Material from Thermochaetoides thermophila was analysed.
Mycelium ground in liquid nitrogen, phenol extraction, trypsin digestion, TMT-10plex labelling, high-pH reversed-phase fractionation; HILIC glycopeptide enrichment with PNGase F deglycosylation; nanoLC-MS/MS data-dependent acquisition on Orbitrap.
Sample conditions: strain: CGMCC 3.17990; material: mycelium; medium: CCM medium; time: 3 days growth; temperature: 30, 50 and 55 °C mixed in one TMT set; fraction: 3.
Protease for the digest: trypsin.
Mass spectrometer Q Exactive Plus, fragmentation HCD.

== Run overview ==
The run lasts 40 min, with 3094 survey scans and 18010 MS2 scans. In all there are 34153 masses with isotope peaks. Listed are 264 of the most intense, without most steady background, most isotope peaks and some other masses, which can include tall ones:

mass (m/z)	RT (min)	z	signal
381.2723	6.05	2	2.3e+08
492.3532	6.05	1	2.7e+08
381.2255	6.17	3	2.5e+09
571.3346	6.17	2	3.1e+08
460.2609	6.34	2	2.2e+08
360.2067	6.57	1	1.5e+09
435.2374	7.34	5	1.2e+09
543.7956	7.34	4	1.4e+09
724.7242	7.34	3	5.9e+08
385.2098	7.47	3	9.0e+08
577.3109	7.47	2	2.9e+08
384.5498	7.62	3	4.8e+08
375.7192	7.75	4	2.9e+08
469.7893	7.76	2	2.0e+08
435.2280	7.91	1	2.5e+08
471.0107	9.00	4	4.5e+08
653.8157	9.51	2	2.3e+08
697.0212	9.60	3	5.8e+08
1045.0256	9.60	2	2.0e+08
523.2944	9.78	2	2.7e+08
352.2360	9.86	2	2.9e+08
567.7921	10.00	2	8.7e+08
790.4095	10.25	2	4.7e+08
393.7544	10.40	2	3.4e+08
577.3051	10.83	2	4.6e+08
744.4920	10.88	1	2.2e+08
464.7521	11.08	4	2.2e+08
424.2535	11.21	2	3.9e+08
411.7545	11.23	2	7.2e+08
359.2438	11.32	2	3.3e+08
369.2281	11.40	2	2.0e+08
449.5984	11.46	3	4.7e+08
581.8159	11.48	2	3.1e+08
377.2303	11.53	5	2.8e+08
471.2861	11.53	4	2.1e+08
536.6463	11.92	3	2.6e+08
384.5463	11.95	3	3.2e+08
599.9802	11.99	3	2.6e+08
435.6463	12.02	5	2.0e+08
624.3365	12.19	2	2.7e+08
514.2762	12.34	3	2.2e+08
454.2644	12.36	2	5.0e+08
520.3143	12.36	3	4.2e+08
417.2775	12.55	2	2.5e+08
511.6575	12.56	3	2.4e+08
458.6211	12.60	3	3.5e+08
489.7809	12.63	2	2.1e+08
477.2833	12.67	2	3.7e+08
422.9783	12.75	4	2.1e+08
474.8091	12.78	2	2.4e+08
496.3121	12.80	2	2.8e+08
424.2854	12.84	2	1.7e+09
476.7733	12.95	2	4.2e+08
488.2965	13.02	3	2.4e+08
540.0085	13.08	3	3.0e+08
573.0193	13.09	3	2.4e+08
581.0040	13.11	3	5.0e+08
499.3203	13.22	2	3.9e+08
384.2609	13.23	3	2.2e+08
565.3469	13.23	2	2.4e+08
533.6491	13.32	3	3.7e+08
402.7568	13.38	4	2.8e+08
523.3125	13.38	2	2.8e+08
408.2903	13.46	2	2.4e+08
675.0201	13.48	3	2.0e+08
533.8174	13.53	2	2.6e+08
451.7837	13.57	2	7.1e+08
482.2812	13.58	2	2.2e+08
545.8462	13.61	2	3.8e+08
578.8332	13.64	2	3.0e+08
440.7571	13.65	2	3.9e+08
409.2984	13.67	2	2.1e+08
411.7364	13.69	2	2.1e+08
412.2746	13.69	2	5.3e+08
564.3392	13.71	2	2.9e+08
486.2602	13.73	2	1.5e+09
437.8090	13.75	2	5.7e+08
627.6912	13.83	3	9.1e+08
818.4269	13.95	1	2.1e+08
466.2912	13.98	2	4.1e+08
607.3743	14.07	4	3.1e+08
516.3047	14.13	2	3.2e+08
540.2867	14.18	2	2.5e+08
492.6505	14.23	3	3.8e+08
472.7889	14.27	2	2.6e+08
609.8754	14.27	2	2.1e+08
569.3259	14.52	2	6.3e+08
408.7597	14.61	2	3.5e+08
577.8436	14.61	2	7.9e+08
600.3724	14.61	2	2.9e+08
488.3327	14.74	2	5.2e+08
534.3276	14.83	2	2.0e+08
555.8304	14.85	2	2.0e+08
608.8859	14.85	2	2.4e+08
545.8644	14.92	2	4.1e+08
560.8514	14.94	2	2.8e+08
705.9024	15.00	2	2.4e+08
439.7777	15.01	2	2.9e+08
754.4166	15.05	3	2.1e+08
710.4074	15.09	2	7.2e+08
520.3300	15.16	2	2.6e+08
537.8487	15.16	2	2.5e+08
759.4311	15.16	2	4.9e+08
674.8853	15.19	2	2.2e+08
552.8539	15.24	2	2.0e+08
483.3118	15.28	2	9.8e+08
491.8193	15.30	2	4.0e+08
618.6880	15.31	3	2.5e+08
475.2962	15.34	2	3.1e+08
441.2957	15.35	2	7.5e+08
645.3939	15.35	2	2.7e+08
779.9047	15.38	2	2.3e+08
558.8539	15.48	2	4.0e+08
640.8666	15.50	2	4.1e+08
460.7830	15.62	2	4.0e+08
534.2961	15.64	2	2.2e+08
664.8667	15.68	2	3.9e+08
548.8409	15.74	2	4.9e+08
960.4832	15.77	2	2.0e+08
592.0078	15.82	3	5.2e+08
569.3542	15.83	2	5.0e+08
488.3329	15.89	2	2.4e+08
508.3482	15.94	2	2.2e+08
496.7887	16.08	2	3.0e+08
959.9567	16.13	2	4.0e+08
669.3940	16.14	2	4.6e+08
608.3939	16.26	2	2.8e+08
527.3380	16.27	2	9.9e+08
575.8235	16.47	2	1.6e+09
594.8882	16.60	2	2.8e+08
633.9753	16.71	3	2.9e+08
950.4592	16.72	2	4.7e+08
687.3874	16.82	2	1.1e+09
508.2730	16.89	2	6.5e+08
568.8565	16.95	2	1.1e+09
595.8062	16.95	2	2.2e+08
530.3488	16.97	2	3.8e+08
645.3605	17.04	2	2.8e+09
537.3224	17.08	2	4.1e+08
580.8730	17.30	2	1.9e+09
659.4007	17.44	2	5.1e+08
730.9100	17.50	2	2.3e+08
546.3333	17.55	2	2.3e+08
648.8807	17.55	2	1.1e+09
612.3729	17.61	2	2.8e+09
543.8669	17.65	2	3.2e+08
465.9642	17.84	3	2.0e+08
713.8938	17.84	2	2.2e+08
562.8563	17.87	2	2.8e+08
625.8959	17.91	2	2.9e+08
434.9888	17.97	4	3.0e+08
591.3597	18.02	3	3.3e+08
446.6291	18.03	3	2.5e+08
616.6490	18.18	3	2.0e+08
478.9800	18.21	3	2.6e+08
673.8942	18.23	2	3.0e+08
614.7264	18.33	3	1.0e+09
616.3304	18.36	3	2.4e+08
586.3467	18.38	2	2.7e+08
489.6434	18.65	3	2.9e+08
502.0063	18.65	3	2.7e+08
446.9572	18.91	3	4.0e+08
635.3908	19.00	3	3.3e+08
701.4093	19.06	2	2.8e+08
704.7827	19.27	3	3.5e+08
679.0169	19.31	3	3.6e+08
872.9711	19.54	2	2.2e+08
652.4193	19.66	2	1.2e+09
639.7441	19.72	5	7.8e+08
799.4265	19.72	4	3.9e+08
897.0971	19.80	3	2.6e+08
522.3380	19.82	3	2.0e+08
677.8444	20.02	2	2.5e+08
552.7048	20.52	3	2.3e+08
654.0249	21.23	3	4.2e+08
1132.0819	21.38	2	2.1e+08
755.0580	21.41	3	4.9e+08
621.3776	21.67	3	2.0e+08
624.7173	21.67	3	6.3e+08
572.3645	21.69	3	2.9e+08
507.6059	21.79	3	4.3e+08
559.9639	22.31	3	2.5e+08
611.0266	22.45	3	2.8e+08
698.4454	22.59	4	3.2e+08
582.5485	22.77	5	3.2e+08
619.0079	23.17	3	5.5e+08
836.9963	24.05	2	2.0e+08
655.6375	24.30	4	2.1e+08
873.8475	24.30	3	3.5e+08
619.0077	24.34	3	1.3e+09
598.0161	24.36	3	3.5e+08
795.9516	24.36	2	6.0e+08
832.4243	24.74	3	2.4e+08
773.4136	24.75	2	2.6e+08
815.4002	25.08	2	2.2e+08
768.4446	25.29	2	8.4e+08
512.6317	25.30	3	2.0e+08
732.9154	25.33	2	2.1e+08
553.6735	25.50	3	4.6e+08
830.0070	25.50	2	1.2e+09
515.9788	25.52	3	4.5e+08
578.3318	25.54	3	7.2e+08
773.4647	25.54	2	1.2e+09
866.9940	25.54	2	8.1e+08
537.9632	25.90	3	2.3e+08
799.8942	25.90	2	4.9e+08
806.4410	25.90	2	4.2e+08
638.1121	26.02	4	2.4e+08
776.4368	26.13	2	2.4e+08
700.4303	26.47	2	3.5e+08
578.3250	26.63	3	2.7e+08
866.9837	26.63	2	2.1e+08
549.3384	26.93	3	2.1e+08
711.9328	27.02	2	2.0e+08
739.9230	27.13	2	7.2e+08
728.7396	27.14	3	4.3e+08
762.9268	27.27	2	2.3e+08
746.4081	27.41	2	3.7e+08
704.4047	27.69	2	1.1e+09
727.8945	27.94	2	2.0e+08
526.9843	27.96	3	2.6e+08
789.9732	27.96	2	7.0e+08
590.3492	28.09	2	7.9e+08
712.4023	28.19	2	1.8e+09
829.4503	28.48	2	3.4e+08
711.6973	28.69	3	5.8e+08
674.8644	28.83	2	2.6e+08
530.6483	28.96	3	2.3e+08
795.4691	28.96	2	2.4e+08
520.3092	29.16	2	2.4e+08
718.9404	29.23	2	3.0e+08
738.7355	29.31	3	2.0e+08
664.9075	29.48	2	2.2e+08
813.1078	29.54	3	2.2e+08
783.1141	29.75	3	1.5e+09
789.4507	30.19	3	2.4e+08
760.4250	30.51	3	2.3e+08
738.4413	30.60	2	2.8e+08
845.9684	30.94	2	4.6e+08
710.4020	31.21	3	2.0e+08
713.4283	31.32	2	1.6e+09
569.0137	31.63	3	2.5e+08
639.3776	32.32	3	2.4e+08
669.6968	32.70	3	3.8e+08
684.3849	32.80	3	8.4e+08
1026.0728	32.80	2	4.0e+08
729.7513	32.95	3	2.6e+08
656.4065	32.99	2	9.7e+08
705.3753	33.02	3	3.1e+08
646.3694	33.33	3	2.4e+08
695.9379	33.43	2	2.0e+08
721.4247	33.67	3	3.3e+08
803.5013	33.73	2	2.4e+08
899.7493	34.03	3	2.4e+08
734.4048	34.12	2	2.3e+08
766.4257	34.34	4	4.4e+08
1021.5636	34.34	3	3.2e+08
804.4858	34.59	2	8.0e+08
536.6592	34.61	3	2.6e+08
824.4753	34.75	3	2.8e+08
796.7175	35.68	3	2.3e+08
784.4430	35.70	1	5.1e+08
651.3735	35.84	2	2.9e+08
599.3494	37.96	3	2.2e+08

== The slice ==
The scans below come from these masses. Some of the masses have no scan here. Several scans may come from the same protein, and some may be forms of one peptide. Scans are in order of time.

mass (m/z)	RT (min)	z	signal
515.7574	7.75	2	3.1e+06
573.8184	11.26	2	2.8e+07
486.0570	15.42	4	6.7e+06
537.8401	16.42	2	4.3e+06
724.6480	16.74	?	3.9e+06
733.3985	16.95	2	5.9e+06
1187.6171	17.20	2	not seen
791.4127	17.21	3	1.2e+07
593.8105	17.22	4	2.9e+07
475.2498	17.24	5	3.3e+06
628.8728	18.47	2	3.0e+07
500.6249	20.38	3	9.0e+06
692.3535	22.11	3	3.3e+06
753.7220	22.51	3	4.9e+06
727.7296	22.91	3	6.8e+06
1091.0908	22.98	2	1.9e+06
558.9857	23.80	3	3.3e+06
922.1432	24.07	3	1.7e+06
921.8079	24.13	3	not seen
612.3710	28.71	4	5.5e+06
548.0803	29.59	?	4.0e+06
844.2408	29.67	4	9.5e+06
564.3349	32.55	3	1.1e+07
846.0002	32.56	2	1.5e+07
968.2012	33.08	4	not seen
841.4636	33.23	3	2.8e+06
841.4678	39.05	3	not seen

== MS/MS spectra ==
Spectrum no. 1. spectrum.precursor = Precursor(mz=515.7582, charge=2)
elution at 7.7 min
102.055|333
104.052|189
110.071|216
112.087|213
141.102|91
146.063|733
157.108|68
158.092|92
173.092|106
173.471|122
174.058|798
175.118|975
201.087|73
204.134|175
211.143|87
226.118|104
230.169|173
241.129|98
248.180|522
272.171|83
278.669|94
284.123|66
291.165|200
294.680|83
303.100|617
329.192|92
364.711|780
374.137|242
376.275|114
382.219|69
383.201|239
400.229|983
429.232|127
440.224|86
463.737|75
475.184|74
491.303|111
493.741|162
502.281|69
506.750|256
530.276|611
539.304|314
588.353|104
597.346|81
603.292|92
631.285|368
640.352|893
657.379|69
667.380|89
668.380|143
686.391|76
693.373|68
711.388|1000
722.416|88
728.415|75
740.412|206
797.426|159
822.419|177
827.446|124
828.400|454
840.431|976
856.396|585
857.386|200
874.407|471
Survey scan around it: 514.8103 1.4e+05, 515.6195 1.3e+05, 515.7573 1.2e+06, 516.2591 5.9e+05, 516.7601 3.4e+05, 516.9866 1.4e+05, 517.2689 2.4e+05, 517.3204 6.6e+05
Peak labels: 102.055 immonium E | 104.052 immonium M | 112.087 immonium R-NH3 | 146.063 a1 | 157.108 y1-H2O | 158.092 y1-NH3 | 173.092 int(AT) | 174.058 b1 | 175.118 y1 | 201.087 int(EA) | 226.118 int(PQ) | 278.669 y4^2+ | 303.100 b2 | 329.192 y5^2+ | 364.711 y6^2+ | 374.137 b3 | 382.219 y3-H2O | 383.201 y3-NH3 | 400.229 y3 | 429.232 y7^2+ | 475.184 b4 | 506.750 prec-H2O^2+ | 539.304 y4-NH3 | 603.292 a5 | 631.285 b5 | 640.352 y5-NH3 | 657.379 y5 | 711.388 y6-NH3 | 728.415 y6 | 828.400 a7 | 840.431 y7-NH3 | 856.396 b7
Peptide call: (ac)-MEATRPQR [99%]
From: Uncharacterized protein (CTHT_0003870, G0RZR2, Chaetomium thermophilum)

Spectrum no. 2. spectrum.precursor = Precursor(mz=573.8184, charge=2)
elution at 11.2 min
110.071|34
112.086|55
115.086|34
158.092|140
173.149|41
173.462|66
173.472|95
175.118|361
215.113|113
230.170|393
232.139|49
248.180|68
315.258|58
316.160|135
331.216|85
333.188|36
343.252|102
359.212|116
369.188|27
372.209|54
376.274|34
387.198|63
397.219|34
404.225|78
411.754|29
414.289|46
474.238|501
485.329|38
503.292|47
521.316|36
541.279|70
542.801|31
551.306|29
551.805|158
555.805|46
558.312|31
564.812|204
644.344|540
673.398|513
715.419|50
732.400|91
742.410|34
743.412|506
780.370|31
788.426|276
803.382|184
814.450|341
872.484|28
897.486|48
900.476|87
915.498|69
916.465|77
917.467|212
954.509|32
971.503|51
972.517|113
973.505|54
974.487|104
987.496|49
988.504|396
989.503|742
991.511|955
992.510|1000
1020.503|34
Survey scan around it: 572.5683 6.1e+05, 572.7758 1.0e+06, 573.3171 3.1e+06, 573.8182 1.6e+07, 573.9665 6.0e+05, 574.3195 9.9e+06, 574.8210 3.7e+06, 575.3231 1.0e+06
Peak labels: 112.086 immonium R-NH3 | 158.092 y1-NH3 | 175.118 y1 | 215.113 y2-NH3 | 230.170 tag ion | 232.139 y2 | 316.160 y3-NH3 | 331.216 a1 | 333.188 y3 | 359.212 b1 | 387.198 y4-NH3 | 404.225 y4 | 474.238 b2 | 503.292 y5 | 564.812 prec-H2O^2+ | 644.344 b4 | 673.398 y7 | 715.419 a5 | 743.412 b5 | 788.426 y8 | 814.450 b6 | 897.486 b7-H2O | 915.498 b7 | 954.509 b8-H2O | 972.517 b8
Peptide call: (tmt)-EDVAVATGR [99%]
From: Ste24 endopeptidase (CTHT_0065460, G0SG88, Chaetomium thermophilum)

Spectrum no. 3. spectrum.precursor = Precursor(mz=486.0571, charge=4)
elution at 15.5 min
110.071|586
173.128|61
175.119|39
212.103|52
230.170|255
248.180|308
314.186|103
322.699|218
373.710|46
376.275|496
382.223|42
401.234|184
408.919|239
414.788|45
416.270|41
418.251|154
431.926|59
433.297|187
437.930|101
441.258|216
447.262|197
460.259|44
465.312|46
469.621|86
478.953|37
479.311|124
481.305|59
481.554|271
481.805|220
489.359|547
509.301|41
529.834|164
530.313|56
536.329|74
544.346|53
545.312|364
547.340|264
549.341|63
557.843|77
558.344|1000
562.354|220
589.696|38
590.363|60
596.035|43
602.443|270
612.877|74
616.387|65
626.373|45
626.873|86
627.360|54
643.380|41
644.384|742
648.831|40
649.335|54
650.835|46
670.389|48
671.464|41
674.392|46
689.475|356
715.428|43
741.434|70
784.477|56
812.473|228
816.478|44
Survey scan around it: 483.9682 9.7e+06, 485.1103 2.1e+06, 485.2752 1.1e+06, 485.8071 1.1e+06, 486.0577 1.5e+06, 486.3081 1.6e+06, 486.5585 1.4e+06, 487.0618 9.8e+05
Peak labels: 110.071 immonium H | 230.170 tag ion | 376.275 y1 | 414.788 b4^2+ | 418.251 b8^3+ | 447.262 b9^3+ | 479.311 b5^2+ | 481.554 prec-H2O^4+ | 481.805 prec-NH3^4+ | 489.359 y2 | 529.834 b6^2+ | 549.341 b7-H2O^2+ | 558.344 b7^2+ | 602.443 y3 | 626.873 b8^2+ | 670.389 b9^2+ | 671.464 y4-H2O | 689.475 y4
Peptide call: (tmt)-LK(tmt)GAETGHSLLK(tmt) [99%]
From: Vacuolar ATP synthase subunit d-like protein (CTHT_0033890, G0S621, Chaetomium thermophilum)
Probably co-isolated: (tmt)-SVEVPAPNGK(tmt), charge 3, m/z 485.96; its peaks: 416.270 b2 | 433.297 y2 | 545.312 b3 | 547.340 y3 | 644.384 b4 | 715.428 y5 | 741.434 b5 | 812.473 b6

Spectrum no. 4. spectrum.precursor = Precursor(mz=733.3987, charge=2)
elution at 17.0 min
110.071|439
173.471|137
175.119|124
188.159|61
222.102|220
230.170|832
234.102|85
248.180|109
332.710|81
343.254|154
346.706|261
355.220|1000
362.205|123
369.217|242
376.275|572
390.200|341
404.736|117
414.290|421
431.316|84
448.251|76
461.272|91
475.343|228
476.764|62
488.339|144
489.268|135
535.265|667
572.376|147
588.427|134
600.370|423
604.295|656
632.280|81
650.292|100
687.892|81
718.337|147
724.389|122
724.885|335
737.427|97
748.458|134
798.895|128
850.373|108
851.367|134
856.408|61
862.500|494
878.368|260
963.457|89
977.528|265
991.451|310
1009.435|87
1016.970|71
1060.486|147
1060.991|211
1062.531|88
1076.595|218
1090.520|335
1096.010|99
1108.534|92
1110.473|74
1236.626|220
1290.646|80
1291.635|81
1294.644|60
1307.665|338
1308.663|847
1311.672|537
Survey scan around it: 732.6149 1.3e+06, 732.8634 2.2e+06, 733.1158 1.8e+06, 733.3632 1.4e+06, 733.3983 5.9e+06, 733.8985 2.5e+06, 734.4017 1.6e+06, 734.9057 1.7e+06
Peak labels: 230.170 tag ion | 362.205 a1 | 376.275 y1 | 390.200 b1 | 461.272 a2 | 475.343 y2 | 489.268 b2 | 588.427 y3 | 604.295 b3 | 718.337 b4 | 724.389 prec-H2O^2+ | 724.885 prec-NH3^2+ | 748.458 y4 | 850.373 a5 | 862.500 y5 | 878.368 b5 | 963.457 a6 | 977.528 y6 | 991.451 b6 | 1062.531 a7 | 1076.595 y7 | 1090.520 b7
Peptide call: (tmt)-C(cam)VDNC(cam)LVK(tmt) [99%]
From: UDP-N-acetylglucosamine diphosphorylase (CTHT_0058610, G0SCW5, Chaetomium thermophilum)

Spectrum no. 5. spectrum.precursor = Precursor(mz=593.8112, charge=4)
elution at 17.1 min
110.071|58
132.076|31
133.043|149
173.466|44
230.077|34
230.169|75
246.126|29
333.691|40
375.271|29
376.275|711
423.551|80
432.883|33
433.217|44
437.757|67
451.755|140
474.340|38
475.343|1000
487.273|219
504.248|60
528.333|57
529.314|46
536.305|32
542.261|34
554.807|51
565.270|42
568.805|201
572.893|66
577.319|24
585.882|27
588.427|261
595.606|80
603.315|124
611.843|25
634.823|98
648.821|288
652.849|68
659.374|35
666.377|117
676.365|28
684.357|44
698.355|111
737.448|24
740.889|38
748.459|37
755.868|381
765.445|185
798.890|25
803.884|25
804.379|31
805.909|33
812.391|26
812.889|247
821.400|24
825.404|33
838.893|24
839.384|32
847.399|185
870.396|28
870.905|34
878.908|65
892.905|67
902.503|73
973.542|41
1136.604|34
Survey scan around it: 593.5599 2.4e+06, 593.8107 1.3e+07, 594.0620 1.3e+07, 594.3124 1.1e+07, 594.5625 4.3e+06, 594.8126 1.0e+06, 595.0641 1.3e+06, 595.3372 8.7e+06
Relative to scan 4, the neutral mass is about 906.43 Da heavier. The peaks in common include scan 4's y1, y2, y3 and y4.
Peak labels: 110.071 immonium H | 133.043 immonium C(cam) | 230.077 int(DN) | 230.169 tag ion | 333.691 b4^2+ | 376.275 y1 | 432.883 b9^3+ | 433.217 b9^3+ isotope | 451.755 b6^2+ | 475.343 y2 | 487.273 b7^2+ | 504.248 b11^3+ | 529.314 b3 | 542.261 b12^3+ | 568.805 b8^2+ | 588.427 y3 | 595.606 b13^3+ | 648.821 b9^2+ | 666.377 b4 | 698.355 b10^2+ | 737.448 a5 | 748.459 y4 | 755.868 b11^2+ | 765.445 b5 | 803.884 b12-H2O^2+ | 804.379 b12-NH3^2+ | 812.889 b12^2+ | 892.905 b13^2+ | 902.503 b6 | 973.542 b7 | 1136.604 b8
Peptide call: (tmt)-GIEHVHAYC(cam)VDNC(cam)LVK(tmt) [99%]
From: UDP-N-acetylglucosamine diphosphorylase (CTHT_0058610, G0SCW5, Chaetomium thermophilum)

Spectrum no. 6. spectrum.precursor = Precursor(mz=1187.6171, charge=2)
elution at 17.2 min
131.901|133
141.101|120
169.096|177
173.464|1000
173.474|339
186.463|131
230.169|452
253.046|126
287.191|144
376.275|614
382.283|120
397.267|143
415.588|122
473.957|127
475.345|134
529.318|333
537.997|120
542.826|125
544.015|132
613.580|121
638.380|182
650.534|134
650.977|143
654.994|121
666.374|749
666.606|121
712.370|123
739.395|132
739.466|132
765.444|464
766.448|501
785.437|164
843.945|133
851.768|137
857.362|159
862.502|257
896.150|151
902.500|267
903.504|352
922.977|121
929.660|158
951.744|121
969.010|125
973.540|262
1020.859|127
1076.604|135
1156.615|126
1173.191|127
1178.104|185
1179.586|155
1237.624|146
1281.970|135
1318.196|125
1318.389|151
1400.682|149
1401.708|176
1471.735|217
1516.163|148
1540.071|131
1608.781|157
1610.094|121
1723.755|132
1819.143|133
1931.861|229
Peak labels: 230.169 tag ion | 287.191 b1 | 376.275 y1 | 475.345 y2 | 529.318 b3 | 638.380 a4 | 666.374 b4 | 765.444 b5 | 766.448 b5 isotope | 862.502 y5 | 902.500 b6 | 903.504 b6 isotope | 973.540 b7 | 1076.604 y7 | 1178.104 prec-NH3^2+
Peptide call: (tmt)-GIEHVHAYC(cam)VDNC(cam)LVK(tmt) at M+2 [99%]
From: UDP-N-acetylglucosamine diphosphorylase (CTHT_0058610, G0SCW5, Chaetomium thermophilum)

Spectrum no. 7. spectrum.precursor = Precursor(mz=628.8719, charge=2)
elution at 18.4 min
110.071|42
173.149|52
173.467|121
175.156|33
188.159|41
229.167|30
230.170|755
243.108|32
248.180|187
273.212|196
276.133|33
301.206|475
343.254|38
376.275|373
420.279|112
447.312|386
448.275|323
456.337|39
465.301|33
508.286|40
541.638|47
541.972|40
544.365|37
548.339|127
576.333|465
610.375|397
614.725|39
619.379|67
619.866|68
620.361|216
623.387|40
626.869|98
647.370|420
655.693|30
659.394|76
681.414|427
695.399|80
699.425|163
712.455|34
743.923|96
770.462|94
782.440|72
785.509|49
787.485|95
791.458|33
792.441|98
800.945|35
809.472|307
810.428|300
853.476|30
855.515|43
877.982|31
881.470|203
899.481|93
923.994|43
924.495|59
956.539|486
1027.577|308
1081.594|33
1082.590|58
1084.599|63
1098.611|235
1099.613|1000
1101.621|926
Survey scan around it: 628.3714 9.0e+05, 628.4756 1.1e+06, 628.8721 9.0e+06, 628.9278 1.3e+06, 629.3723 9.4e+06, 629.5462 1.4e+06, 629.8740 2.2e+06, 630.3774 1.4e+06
Peak labels: 230.170 tag ion | 273.212 a1 | 276.133 int(FQ) | 301.206 b1 | 376.275 y1 | 420.279 a2 | 447.312 y2 | 448.275 b2 | 548.339 a3 | 576.333 b3 | 610.375 y3 | 619.379 a4 | 619.866 prec-H2O^2+ | 620.361 prec-NH3^2+ | 647.370 b4 | 681.414 y4 | 782.440 a5 | 792.441 y5-NH3 | 809.472 y5 | 810.428 b5 | 853.476 a6 | 881.470 b6 | 956.539 y6
Peptide call: (tmt)-AFQAYAK(tmt) [99%]
From: cysteine--tRNA ligase (CTHT_0064250, G0SEM2, Chaetomium thermophilum)

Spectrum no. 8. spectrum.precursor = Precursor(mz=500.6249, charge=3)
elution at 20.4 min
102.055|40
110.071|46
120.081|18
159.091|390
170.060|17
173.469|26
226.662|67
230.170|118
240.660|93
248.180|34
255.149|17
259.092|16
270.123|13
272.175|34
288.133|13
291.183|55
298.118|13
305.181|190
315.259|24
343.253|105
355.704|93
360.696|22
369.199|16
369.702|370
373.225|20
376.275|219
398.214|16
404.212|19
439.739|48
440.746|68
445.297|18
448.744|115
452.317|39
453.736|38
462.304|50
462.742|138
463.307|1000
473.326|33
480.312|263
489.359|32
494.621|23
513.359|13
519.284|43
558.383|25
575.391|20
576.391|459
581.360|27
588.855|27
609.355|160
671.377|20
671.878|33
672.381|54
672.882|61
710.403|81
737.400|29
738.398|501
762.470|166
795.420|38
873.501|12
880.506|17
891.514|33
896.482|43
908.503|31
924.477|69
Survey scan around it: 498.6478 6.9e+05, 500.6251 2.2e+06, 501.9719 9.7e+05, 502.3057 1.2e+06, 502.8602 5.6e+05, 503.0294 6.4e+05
Peak labels: 102.055 immonium E | 110.071 immonium H | 159.091 immonium W | 230.170 tag ion | 240.660 b2^2+ | 259.092 int(EE) | 305.181 b3^2+ | 315.259 a1 | 343.253 b1 | 360.696 b4-H2O^2+ | 369.702 b4^2+ | 373.225 y4-NH3^2+ | 376.275 y1 | 445.297 y2-H2O | 452.317 a2 | 453.736 b5-H2O^2+ | 462.304 b2-H2O | 462.742 b5^2+ | 463.307 y2 | 480.312 b2 | 494.621 prec-H2O^3+ | 519.284 b6^2+ | 558.383 y3-H2O | 576.391 y3 | 581.360 a3 | 609.355 b3 | 710.403 a4 | 738.398 b4 | 762.470 y4 | 873.501 y5-H2O | 891.514 y5 | 896.482 a5 | 924.477 b5
Peptide call: (tmt)-LHEEWLSK(tmt) [99%]
From: cysteine--tRNA ligase (CTHT_0064250, G0SEM2, Chaetomium thermophilum)

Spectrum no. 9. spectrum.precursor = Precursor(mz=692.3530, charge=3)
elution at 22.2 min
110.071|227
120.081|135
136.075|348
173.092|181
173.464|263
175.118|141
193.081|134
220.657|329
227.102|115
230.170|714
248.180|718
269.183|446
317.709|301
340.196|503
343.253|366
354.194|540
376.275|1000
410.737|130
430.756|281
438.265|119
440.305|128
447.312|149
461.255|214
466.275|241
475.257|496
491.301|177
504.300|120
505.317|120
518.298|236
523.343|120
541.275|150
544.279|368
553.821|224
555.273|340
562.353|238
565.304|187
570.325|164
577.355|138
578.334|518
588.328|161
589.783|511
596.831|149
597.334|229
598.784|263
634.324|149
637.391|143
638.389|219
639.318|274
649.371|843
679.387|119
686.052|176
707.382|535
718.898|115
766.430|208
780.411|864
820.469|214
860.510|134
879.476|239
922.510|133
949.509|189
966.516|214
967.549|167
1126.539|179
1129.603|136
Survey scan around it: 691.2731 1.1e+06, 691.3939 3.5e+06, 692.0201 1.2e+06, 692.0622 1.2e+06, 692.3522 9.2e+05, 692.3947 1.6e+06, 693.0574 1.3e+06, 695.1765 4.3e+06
Peak labels: 110.071 immonium H | 230.170 tag ion | 354.194 b4^2+ | 376.275 y1 | 410.737 b5^2+ | 475.257 b6^2+ | 491.301 y2 | 555.273 b7^2+ | 570.325 b3 | 578.334 y3 | 589.783 b8-H2O^2+ | 598.784 b8^2+ | 639.318 b9-H2O^2+ | 649.371 y4 | 679.387 a4 | 707.382 b4 | 780.411 y5 | 820.469 b5 | 879.476 y6 | 949.509 b6 | 966.516 y7 | 1126.539 y8
Peptide call: (tmt)-PGWHIEC(cam)SVMASDK(tmt) [99%]
From: cysteine--tRNA ligase (CTHT_0064250, G0SEM2, Chaetomium thermophilum)

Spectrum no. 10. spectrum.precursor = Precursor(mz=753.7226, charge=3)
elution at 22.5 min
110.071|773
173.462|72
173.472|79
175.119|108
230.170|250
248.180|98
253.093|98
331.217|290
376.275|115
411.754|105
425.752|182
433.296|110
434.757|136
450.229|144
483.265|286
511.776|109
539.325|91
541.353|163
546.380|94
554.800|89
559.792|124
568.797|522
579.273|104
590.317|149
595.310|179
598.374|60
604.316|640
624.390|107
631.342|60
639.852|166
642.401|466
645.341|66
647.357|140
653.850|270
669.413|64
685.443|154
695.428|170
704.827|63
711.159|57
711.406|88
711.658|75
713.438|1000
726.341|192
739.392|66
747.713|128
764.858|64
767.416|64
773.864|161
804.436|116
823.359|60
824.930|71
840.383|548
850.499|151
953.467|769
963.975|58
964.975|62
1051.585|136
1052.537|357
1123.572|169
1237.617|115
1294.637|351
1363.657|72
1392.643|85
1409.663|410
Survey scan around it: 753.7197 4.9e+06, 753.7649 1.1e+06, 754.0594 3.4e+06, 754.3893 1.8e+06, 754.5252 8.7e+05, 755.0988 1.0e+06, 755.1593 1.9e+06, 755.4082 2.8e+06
Peak labels: 110.071 immonium H | 175.119 y1 | 230.170 tag ion | 253.093 int(HN(deam)) | 331.217 b1 | 425.752 b6^2+ | 450.229 y4 | 483.265 b7^2+ | 511.776 b8^2+ | 541.353 b3 | 559.792 b9-H2O^2+ | 568.797 b9^2+ | 579.273 y5 | 595.310 b10-H2O^2+ | 604.316 b10^2+ | 624.390 b4-H2O | 642.401 b4 | 645.341 b11-NH3^2+ | 653.850 b11^2+ | 685.443 a5 | 695.428 b5-H2O | 713.438 b5 | 726.341 y6 | 747.713 prec-H2O^3+ | 764.858 y14-H2O^2+ | 767.416 b13^2+ | 773.864 y14^2+ | 823.359 y7-NH3 | 840.383 y7 | 850.499 b6 | 953.467 y8 | 964.975 y18^2+ | 1052.537 y9 | 1123.572 y10 | 1237.617 y11 | 1294.637 y12 | 1392.643 y13-NH3 | 1409.663 y13
Peptide call: (tmt)-TPLTAHN(deam)GNAVINFETSSR [99%]
From: TeaA receptor TeaR (CTHT_0068370, G0SH19, Chaetomium thermophilum)

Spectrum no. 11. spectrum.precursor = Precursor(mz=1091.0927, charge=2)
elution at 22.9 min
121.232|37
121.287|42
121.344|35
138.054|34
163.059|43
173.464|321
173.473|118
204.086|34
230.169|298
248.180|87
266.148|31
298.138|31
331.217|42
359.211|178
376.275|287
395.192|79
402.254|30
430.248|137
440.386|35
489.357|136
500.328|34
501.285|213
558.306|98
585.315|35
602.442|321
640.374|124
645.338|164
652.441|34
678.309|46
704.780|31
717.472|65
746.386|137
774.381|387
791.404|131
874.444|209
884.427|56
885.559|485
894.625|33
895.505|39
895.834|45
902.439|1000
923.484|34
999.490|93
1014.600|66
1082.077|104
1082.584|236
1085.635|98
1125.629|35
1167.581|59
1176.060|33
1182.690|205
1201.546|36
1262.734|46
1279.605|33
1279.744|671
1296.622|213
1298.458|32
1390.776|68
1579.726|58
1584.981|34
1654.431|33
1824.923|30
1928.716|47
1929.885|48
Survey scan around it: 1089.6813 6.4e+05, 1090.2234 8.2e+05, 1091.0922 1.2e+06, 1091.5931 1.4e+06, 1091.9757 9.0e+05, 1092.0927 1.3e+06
Peak labels: 230.169 tag ion | 266.148 int(PPA) | 298.138 int(PAE) | 331.217 a1 | 359.211 b1 | 376.275 y1 | 395.192 int(PPAE) | 402.254 a2 | 430.248 b2 | 489.357 y2 | 501.285 b3 | 558.306 b4 | 602.442 y3 | 640.374 y10^2+ | 645.338 b5 | 717.472 y4 | 746.386 a6 | 774.381 b6 | 874.444 a7 | 884.427 b7-H2O | 885.559 y6 | 902.439 b7 | 999.490 b8 | 1014.600 y7 | 1082.077 prec-H2O^2+ | 1082.584 prec-NH3^2+ | 1085.635 y8 | 1167.581 b10 | 1182.690 y9 | 1279.605 b11-NH3 | 1279.744 y10 | 1296.622 b11 | 1390.776 y11-NH3 | 1579.726 b14
Peptide call: (tmt)-EAAGSEQPPAEPADLLK(tmt) [99%]
From: Vacuolar ATP synthase subunit d-like protein (CTHT_0033890, G0S621, Chaetomium thermophilum)

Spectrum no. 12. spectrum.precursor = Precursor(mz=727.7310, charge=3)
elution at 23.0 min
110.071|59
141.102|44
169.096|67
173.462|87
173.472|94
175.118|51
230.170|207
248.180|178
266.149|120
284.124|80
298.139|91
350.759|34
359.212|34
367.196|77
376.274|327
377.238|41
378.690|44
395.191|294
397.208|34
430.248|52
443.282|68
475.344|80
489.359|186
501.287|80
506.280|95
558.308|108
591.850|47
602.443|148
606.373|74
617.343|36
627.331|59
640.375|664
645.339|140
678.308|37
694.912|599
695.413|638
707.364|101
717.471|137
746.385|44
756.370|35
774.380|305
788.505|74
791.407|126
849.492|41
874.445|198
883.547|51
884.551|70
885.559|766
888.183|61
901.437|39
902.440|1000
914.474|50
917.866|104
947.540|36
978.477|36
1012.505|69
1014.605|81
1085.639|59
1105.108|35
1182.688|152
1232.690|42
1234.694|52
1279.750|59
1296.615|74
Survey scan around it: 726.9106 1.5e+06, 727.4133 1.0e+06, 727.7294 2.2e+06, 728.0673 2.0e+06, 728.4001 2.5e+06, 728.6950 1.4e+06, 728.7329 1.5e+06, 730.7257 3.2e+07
Same neutral mass as scan 11, in a different charge state and at about the same time. Shared peaks include that scan's y3, y4, y6, y7, y8, y9, y10 and y10^2+.
Peak labels: 141.102 int(PA-CO) | 169.096 int(PA) | 230.170 tag ion | 266.149 int(PPA) | 284.124 int(PAD) | 298.139 int(PAE) | 359.212 b1 | 376.274 y1 | 395.191 int(PPAE) | 397.208 int(PADL) | 430.248 b2 | 443.282 y6^2+ | 489.359 y2 | 501.287 b3 | 558.308 b4 | 591.850 y9^2+ | 602.443 y3 | 617.343 a5 | 627.331 b5-H2O | 640.375 y10^2+ | 645.339 b5 | 717.471 y4 | 746.385 a6 | 756.370 b6-H2O | 774.380 b6 | 788.505 y5 | 874.445 a7 | 885.559 y6 | 902.440 b7 | 1014.605 y7 | 1085.639 y8 | 1182.688 y9 | 1279.750 y10 | 1296.615 b11
Peptide call: (tmt)-EAAGSEQPPAEPADLLK(tmt) [99%]
From: Vacuolar ATP synthase subunit d-like protein (CTHT_0033890, G0S621, Chaetomium thermophilum)

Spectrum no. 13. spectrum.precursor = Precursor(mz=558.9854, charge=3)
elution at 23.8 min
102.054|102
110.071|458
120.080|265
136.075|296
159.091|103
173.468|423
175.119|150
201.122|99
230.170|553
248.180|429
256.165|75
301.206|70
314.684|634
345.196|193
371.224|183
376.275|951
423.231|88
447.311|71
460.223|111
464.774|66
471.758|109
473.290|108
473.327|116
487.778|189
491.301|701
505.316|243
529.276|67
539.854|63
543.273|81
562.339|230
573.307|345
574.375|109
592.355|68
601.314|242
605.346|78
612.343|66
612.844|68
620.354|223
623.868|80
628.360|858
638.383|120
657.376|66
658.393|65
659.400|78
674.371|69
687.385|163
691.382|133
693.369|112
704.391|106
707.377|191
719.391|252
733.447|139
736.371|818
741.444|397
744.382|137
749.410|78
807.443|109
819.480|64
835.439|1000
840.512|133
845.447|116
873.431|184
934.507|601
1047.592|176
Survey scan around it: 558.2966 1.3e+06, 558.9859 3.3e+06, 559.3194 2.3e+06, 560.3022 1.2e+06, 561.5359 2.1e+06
Peak labels: 110.071 immonium H | 136.075 immonium Y | 230.170 tag ion | 314.684 y3^2+ | 345.196 b1 | 371.224 y4^2+ | 376.275 y1 | 460.223 b2 | 473.290 y2-H2O | 491.301 y2 | 573.307 b3 | 628.360 y3 | 736.371 b4 | 741.444 y4 | 807.443 a5 | 835.439 b5 | 840.512 y5 | 934.507 b6 | 1047.592 b7
Peptide call: (tmt)-N(deam)DLYVVIHDK(tmt) [99%]
From: Putative membrane bound hemoprotein (CTHT_0041440, G0SA93, Chaetomium thermophilum)

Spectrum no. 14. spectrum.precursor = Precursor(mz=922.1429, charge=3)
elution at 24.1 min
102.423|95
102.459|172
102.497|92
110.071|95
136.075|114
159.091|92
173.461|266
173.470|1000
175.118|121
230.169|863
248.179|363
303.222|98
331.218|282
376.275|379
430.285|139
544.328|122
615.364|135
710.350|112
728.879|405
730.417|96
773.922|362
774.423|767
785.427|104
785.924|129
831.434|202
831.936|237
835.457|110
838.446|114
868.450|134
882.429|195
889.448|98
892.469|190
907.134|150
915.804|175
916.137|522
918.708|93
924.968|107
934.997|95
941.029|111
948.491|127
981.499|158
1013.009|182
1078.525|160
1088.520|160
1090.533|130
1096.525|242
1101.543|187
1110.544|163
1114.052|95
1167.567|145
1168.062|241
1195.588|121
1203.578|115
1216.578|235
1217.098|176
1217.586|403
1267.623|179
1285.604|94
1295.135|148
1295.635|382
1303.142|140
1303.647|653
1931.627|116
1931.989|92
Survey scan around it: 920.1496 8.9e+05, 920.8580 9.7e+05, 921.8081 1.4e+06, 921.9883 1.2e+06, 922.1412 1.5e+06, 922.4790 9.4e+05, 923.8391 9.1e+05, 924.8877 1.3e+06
Peak labels: 136.075 immonium Y | 159.091 immonium W | 230.169 tag ion | 303.222 a1 | 331.218 b1 | 376.275 y1 | 430.285 b2 | 544.328 b3 | 615.364 b4 | 773.922 y9^2+ | 774.423 y9^2+ isotope | 831.434 y10^2+ | 831.936 y10^2+ isotope | 868.450 y5 | 915.804 prec-NH3^3+ | 916.137 prec-NH3^3+ isotope | 1088.520 y7 | 1101.543 b8 | 1216.578 b9 | 1217.586 b9 isotope
Peptide call: (tmt)-TVNANWADDTK(tmt)GYEMTMK(tmt) at M+2 [95%]
From: Metalloprotease MEP1-like protein (CTHT_0064060, G0SEK4, Chaetomium thermophilum)

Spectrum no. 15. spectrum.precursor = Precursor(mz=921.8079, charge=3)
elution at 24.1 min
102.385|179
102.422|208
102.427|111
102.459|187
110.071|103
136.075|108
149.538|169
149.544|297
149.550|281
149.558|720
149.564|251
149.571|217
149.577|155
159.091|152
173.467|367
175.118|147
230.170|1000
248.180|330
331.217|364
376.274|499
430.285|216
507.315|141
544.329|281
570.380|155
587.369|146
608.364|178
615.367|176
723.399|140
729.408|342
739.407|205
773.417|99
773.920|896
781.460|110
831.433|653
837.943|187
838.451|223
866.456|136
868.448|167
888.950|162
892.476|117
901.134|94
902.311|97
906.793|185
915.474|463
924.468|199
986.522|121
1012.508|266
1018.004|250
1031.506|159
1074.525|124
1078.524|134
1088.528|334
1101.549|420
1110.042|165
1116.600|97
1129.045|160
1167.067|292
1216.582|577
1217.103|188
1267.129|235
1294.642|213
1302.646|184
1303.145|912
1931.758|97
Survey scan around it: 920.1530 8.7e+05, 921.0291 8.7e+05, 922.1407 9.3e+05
Peak labels: 136.075 immonium Y | 159.091 immonium W | 230.170 tag ion | 331.217 b1 | 376.274 y1 | 430.285 b2 | 507.315 y2 | 544.329 b3 | 587.369 a4 | 608.364 y3 | 615.367 b4 | 723.399 y8^2+ | 729.408 b5 | 739.407 y4 | 773.920 y9^2+ | 831.433 y10^2+ | 837.943 b11^2+ | 838.451 b11^2+ isotope | 866.456 b12^2+ | 868.448 y5 | 888.950 y11^2+ | 924.468 y12^2+ | 986.522 b7 | 1012.508 b14^2+ | 1031.506 y6 | 1074.525 y14^2+ | 1088.528 y7 | 1101.549 b8 | 1110.042 y15^2+ | 1167.067 y16^2+ | 1216.582 b9
Peptide call: (tmt)-TVNANWADDTK(tmt)GYEMTMK(tmt) at M+1 [99%]
From: Metalloprotease MEP1-like protein (CTHT_0064060, G0SEK4, Chaetomium thermophilum)

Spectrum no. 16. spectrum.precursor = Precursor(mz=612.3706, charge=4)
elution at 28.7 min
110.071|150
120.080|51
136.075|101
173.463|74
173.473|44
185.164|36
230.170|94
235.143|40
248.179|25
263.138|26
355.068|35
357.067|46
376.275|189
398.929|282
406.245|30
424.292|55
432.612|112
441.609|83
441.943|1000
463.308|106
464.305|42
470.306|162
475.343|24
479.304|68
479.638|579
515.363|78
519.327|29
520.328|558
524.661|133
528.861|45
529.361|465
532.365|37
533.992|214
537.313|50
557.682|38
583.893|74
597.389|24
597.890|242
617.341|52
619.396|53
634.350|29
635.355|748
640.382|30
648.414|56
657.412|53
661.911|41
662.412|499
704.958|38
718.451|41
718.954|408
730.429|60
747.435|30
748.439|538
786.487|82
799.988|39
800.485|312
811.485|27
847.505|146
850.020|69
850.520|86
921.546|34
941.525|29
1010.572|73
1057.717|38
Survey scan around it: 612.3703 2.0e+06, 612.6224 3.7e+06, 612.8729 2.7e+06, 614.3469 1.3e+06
Peak labels: 110.071 immonium H | 120.080 immonium F | 136.075 immonium Y | 230.170 tag ion | 235.143 int(YV-CO) | 263.138 int(YV) | 376.275 y1 | 398.929 b6^3+ | 424.292 b3^2+ | 441.943 b7^3+ | 463.308 y2 | 464.305 b4-NH3^2+ | 479.638 b8^3+ | 520.328 y3 | 529.361 b5^2+ | 533.992 b9^3+ | 597.890 b6^2+ | 617.341 y4-H2O | 635.355 y4 | 662.412 b7^2+ | 718.954 b8^2+ | 730.429 y5-H2O | 748.439 y5 | 800.485 b9^2+ | 847.505 y6 | 850.020 b10^2+ | 850.520 b10^2+ isotope | 1010.572 y7 | 1057.717 b5
Peptide call: (tmt)-LK(tmt)FPLHELYVIDGSK(tmt) [99%]
From: Ste24 endopeptidase (CTHT_0065460, G0SG88, Chaetomium thermophilum)

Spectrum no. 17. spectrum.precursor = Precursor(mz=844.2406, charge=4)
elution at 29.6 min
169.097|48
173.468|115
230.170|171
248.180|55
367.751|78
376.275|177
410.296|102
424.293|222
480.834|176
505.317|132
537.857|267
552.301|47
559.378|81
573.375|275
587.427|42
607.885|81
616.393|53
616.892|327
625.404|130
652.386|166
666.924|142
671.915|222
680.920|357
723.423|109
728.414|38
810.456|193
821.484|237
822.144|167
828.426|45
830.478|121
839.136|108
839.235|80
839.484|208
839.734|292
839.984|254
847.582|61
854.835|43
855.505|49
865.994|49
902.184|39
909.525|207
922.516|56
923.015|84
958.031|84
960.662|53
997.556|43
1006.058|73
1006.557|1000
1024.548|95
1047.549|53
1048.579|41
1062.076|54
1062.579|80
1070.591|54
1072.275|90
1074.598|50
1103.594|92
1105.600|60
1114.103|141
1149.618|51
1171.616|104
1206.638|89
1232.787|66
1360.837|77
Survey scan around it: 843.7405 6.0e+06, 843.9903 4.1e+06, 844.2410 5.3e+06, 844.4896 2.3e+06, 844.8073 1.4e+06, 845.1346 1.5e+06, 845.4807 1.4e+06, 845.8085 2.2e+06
Peak labels: 169.097 int(PA) | 230.170 tag ion | 367.751 b2^2+ | 376.275 y1 | 424.293 b3^2+ | 480.834 b4^2+ | 505.317 y2 | 537.857 b5^2+ | 573.375 b6^2+ | 587.427 b1 | 607.885 b7-H2O^2+ | 616.892 b7^2+ | 652.386 y3 | 671.915 b8-H2O^2+ | 680.920 b8^2+ | 723.423 y4 | 728.414 int(PASDK(tmt)) | 810.456 y5 | 821.484 y10^2+ | 839.235 prec-H2O^4+ | 839.484 prec-NH3^4+ | 839.734 prec-NH3^4+ isotope | 839.984 prec-NH3^4+ 2nd isotope | 847.582 b3 | 854.835 b17^3+ | 865.994 b12^2+ | 909.525 y6 | 922.516 y12^2+ | 923.015 y12^2+ isotope | 958.031 y13^2+ | 960.662 b4 | 997.556 y14-H2O^2+ | 1006.557 y14^2+ | 1024.548 y7 | 1062.076 y15-NH3^2+ | 1062.579 y15-NH3^2+ isotope | 1070.591 y15^2+ | 1114.103 y16^2+ | 1149.618 y17^2+ | 1171.616 y8 | 1206.638 y18^2+ | 1360.837 b8
Peptide call: (tmt)-K(tmt)FIINASQPASDK(tmt)IFDVSAFEK(tmt) at M+2 [99%]
From: 60S ribosomal protein L22-like protein (CTHT_0052850, G0SDS8, Chaetomium thermophilum)

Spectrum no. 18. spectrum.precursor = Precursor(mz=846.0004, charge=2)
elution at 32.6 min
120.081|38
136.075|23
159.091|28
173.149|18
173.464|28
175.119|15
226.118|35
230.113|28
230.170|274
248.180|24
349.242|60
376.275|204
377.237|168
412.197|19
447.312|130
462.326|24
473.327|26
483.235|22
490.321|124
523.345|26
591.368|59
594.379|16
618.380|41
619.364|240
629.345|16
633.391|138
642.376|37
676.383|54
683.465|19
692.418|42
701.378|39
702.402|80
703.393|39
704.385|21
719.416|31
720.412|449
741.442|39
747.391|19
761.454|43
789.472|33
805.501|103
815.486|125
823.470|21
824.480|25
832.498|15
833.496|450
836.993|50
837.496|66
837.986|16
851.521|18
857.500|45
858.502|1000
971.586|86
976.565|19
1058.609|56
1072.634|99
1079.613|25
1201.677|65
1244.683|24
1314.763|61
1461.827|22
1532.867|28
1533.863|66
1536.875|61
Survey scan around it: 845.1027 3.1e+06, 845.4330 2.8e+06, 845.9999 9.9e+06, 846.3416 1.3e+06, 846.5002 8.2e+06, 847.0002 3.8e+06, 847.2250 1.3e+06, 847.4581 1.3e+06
Peak labels: 120.081 immonium F | 159.091 immonium W | 226.118 int(PQ) | 230.170 tag ion | 349.242 a1 | 376.275 y1 | 377.237 b1 | 412.197 int(PQW) | 447.312 y2 | 462.326 a2 | 483.235 int(PQWA) | 490.321 b2 | 591.368 a3 | 619.364 b3 | 633.391 y3 | 692.418 a4 | 702.402 b4-H2O | 720.412 b4 | 761.454 y4 | 805.501 a5 | 815.486 b5-H2O | 833.496 b5 | 836.993 prec-H2O^2+ | 837.496 prec-H2O^2+ isotope | 858.502 y5 | 971.586 y6 | 1058.609 b7 | 1072.634 y7 | 1201.677 y8 | 1244.683 b8 | 1314.763 y9
Peptide call: (tmt)-FLETIPQWAK(tmt) [99%]
From: UDP-N-acetylglucosamine diphosphorylase (CTHT_0058610, G0SCW5, Chaetomium thermophilum)

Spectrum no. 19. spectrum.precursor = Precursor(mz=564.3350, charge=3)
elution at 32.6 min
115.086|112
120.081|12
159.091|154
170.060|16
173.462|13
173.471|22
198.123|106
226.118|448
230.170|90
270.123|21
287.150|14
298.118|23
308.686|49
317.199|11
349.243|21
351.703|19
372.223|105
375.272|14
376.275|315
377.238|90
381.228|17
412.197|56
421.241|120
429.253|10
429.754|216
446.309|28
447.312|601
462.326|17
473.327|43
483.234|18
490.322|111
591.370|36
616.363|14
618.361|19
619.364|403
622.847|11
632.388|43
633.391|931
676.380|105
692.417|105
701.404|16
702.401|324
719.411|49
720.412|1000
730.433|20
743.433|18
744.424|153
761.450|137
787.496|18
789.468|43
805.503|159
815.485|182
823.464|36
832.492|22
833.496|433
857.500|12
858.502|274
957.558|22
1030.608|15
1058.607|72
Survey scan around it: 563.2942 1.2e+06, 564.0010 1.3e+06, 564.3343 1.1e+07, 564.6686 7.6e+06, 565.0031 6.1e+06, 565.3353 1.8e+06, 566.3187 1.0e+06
Same neutral mass as scan 18, at another charge and at about the same time. Shared peaks include scan 18's b4, b5, b7, y1, y2, y3, y4 and y5.
Peak labels: 120.081 immonium F | 159.091 immonium W | 198.123 int(PQ-CO) | 226.118 int(PQ) | 230.170 tag ion | 308.686 y3-NH3^2+ | 317.199 y3^2+ | 349.243 a1 | 376.275 y1 | 377.238 b1 | 381.228 y4^2+ | 412.197 int(PQW) | 421.241 y5-NH3^2+ | 429.754 y5^2+ | 447.312 y2 | 462.326 a2 | 483.234 int(PQWA) | 490.322 b2 | 591.370 a3 | 616.363 y3-NH3 | 619.364 b3 | 633.391 y3 | 692.417 a4 | 702.401 b4-H2O | 720.412 b4 | 743.433 y4-H2O | 744.424 y4-NH3 | 761.450 y4 | 805.503 a5 | 815.485 b5-H2O | 833.496 b5 | 858.502 y5 | 1030.608 a7 | 1058.607 b7
Peptide call: (tmt)-FLETIPQWAK(tmt) [99%]
From: UDP-N-acetylglucosamine diphosphorylase (CTHT_0058610, G0SCW5, Chaetomium thermophilum)

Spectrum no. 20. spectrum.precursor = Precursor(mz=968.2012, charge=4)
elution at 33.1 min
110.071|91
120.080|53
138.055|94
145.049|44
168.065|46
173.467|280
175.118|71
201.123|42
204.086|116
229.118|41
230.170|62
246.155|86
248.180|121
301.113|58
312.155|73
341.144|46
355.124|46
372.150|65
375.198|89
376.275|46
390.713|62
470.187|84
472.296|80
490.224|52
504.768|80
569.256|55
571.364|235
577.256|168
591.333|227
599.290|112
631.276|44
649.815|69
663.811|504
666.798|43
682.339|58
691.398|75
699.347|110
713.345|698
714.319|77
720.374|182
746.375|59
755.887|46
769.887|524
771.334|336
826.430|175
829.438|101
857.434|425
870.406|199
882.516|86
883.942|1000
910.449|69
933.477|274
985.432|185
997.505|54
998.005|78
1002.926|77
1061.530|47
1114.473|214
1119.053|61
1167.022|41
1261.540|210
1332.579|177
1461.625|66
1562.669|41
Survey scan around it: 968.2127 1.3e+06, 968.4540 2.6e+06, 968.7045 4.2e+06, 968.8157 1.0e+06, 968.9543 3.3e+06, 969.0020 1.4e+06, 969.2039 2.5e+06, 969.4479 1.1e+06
Peak labels: 110.071 immonium H | 120.080 immonium F | 175.118 y1 | 201.123 int(EV-CO) | 229.118 int(EV) | 230.170 tag ion | 246.155 y2 | 301.113 int(GQD) | 341.144 int(PGGE) | 372.150 int(AGQD) | 375.198 y3 | 470.187 int(PGGEE) | 490.224 y4 | 569.256 int(PGGEEV) | 577.256 y5 | 591.333 b3 | 599.290 b9^2+ | 631.276 y11^2+ | 663.811 b10^2+ | 666.798 y12^2+ | 713.345 b11^2+ | 714.319 y6 | 720.374 b4 | 769.887 b12^2+ | 771.334 y7 | 826.430 b13^2+ | 829.438 a5 | 857.434 b5 | 870.406 y8 | 883.942 b14^2+ | 933.477 b15^2+ | 985.432 y9 | 997.505 b17^2+ | 998.005 b17^2+ isotope | 1002.926 y19^2+ | 1061.530 b18^2+ | 1114.473 y10 | 1119.053 b19^2+ | 1261.540 y11 | 1332.579 y12 | 1461.625 y13 | 1562.669 y14
Peptide call: (tmt)-FVDEHPGGEEVLLDVAGQDATEAFEDVGHSDEAR [99%]
From: Putative membrane bound hemoprotein (CTHT_0041440, G0SA93, Chaetomium thermophilum)

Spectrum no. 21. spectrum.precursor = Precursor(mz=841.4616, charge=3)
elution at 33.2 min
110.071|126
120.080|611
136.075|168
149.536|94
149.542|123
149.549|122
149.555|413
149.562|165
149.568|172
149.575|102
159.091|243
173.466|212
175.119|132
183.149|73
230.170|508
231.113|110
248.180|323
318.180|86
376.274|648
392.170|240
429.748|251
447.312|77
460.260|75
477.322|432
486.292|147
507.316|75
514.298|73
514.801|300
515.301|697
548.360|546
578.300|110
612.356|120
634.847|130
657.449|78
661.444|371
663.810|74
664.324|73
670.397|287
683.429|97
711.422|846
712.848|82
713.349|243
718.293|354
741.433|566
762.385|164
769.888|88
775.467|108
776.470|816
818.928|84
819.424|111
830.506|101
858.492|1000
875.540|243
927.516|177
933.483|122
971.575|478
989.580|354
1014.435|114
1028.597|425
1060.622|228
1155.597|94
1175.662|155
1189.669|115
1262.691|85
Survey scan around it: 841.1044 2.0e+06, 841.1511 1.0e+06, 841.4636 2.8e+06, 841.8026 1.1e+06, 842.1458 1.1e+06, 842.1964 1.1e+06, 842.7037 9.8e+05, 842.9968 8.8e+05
Peak labels: 120.080 immonium F | 230.170 tag ion | 318.180 int(FIG) | 376.274 y1 | 477.322 y2 | 486.292 y7-H2O^2+ | 514.298 int(PVFIG) | 515.301 b3 | 548.360 y3 | 612.356 b4 | 661.444 y4 | 683.429 a5 | 711.422 b5 | 776.470 y5 | 858.492 b6 | 875.540 y6 | 971.575 b7 | 989.580 y7 | 1028.597 b8 | 1060.622 y8 | 1175.662 b9 | 1189.669 y9 | 1262.691 b10
Peptide call: (tmt)-VADPVFIGFSAEANVDIATK(tmt) [90%]
From: UDP-N-acetylglucosamine diphosphorylase (CTHT_0058610, G0SCW5, Chaetomium thermophilum)

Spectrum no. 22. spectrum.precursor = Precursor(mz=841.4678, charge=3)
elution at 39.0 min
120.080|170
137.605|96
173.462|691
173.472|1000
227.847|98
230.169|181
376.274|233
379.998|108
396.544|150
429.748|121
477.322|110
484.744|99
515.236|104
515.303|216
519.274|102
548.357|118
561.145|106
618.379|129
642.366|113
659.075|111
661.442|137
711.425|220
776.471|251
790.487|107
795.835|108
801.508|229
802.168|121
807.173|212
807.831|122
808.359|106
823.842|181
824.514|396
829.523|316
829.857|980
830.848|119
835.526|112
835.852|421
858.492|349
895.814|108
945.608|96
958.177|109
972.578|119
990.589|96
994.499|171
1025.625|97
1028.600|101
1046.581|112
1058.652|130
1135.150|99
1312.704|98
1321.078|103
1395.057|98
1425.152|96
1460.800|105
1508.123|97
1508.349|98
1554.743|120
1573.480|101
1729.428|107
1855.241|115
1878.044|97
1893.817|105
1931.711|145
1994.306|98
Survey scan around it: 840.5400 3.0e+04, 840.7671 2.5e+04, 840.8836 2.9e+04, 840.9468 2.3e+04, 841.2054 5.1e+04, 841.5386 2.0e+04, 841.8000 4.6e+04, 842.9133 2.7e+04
The same precursor as scan 21, but 6 min later. The peaks in common include that scan's b5, b6, b8, y1, y2, y3, y4 and y5.
Peak labels: 120.080 immonium F | 230.169 tag ion | 376.274 y1 | 477.322 y2 | 515.303 b3 | 548.357 y3 | 661.442 y4 | 711.425 b5 | 776.471 y5 | 858.492 b6 | 1028.600 b8
Peptide call: (tmt)-VADPVFIGFSAEANVDIATK(tmt) [90%]
From: UDP-N-acetylglucosamine diphosphorylase (CTHT_0058610, G0SCW5, Chaetomium thermophilum)

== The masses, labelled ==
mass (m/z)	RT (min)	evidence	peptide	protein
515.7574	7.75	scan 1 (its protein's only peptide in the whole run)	(ac)-MEATRPQR	Uncharacterized protein (G0RZR2) (rests on one peptide)
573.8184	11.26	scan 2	(tmt)-EDVAVATGR	Ste24 endopeptidase (G0SG88)
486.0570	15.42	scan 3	(tmt)-LK(tmt)GAETGHSLLK(tmt)	Vacuolar ATP synthase subunit d-like protein (G0S621)
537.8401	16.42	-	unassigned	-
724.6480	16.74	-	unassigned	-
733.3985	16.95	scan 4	(tmt)-C(cam)VDNC(cam)LVK(tmt)	UDP-N-acetylglucosamine diphosphorylase (G0SCW5)
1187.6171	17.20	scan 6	(tmt)-GIEHVHAYC(cam)VDNC(cam)LVK(tmt) at M+2	UDP-N-acetylglucosamine diphosphorylase (G0SCW5)
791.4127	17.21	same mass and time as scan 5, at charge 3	(tmt)-GIEHVHAYC(cam)VDNC(cam)LVK(tmt)	UDP-N-acetylglucosamine diphosphorylase (G0SCW5)
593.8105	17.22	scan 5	(tmt)-GIEHVHAYC(cam)VDNC(cam)LVK(tmt)	UDP-N-acetylglucosamine diphosphorylase (G0SCW5)
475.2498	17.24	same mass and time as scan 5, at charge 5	(tmt)-GIEHVHAYC(cam)VDNC(cam)LVK(tmt)	UDP-N-acetylglucosamine diphosphorylase (G0SCW5)
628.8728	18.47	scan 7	(tmt)-AFQAYAK(tmt)	cysteine--tRNA ligase (G0SEM2)
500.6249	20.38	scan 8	(tmt)-LHEEWLSK(tmt)	cysteine--tRNA ligase (G0SEM2)
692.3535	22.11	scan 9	(tmt)-PGWHIEC(cam)SVMASDK(tmt)	cysteine--tRNA ligase (G0SEM2)
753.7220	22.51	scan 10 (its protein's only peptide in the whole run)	(tmt)-TPLTAHN(deam)GNAVINFETSSR	TeaA receptor TeaR (G0SH19) (rests on one peptide)
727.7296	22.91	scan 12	(tmt)-EAAGSEQPPAEPADLLK(tmt)	Vacuolar ATP synthase subunit d-like protein (G0S621)
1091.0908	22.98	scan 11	(tmt)-EAAGSEQPPAEPADLLK(tmt)	Vacuolar ATP synthase subunit d-like protein (G0S621)
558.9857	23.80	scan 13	(tmt)-N(deam)DLYVVIHDK(tmt)	Putative membrane bound hemoprotein (G0SA93)
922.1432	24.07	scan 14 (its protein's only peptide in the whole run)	(tmt)-TVNANWADDTK(tmt)GYEMTMK(tmt) at M+2	Metalloprotease MEP1-like protein (G0SEK4) (rests on one peptide)
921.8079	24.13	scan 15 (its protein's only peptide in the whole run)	(tmt)-TVNANWADDTK(tmt)GYEMTMK(tmt) at M+1	Metalloprotease MEP1-like protein (G0SEK4) (rests on one peptide)
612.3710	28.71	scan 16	(tmt)-LK(tmt)FPLHELYVIDGSK(tmt)	Ste24 endopeptidase (G0SG88)
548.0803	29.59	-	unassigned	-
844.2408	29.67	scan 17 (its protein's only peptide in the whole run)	(tmt)-K(tmt)FIINASQPASDK(tmt)IFDVSAFEK(tmt) at M+2	60S ribosomal protein L22-like protein (G0SDS8) (rests on one peptide)
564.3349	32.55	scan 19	(tmt)-FLETIPQWAK(tmt)	UDP-N-acetylglucosamine diphosphorylase (G0SCW5)
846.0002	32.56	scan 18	(tmt)-FLETIPQWAK(tmt)	UDP-N-acetylglucosamine diphosphorylase (G0SCW5)
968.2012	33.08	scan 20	(tmt)-FVDEHPGGEEVLLDVAGQDATEAFEDVGHSDEAR	Putative membrane bound hemoprotein (G0SA93)
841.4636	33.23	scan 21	(tmt)-VADPVFIGFSAEANVDIATK(tmt)	UDP-N-acetylglucosamine diphosphorylase (G0SCW5)
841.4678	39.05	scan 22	(tmt)-VADPVFIGFSAEANVDIATK(tmt)	UDP-N-acetylglucosamine diphosphorylase (G0SCW5)

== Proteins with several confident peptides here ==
- Scans 2 and 16: 2 peptides of Ste24 endopeptidase (CTHT_0065460, G0SG88, Chaetomium thermophilum). These scans cover residues 245-259 and 452-460 of its 682 residues.
- Scans 3, 11 and 12: 2 peptides of Vacuolar ATP synthase subunit d-like protein (CTHT_0033890, G0S621, Chaetomium thermophilum). These scans cover residues 14-25 and 154-170 of its 179 residues.
- Scans 4, 5, 6, 18, 19, 21 and 22: 4 peptides of UDP-N-acetylglucosamine diphosphorylase (CTHT_0058610, G0SCW5, Chaetomium thermophilum). These scans cover residues 251-286 and 347-356 of its 486 residues.
- Scans 7, 8 and 9: 3 peptides of cysteine--tRNA ligase (CTHT_0064250, G0SEM2, Chaetomium thermophilum). These scans cover residues 213-219, 439-452 and 896-903 of its 907 residues.
- Scans 13 and 20: 2 peptides of Putative membrane bound hemoprotein (CTHT_0041440, G0SA93, Chaetomium thermophilum). These scans cover residues 17-26 and 33-66 of its 136 residues.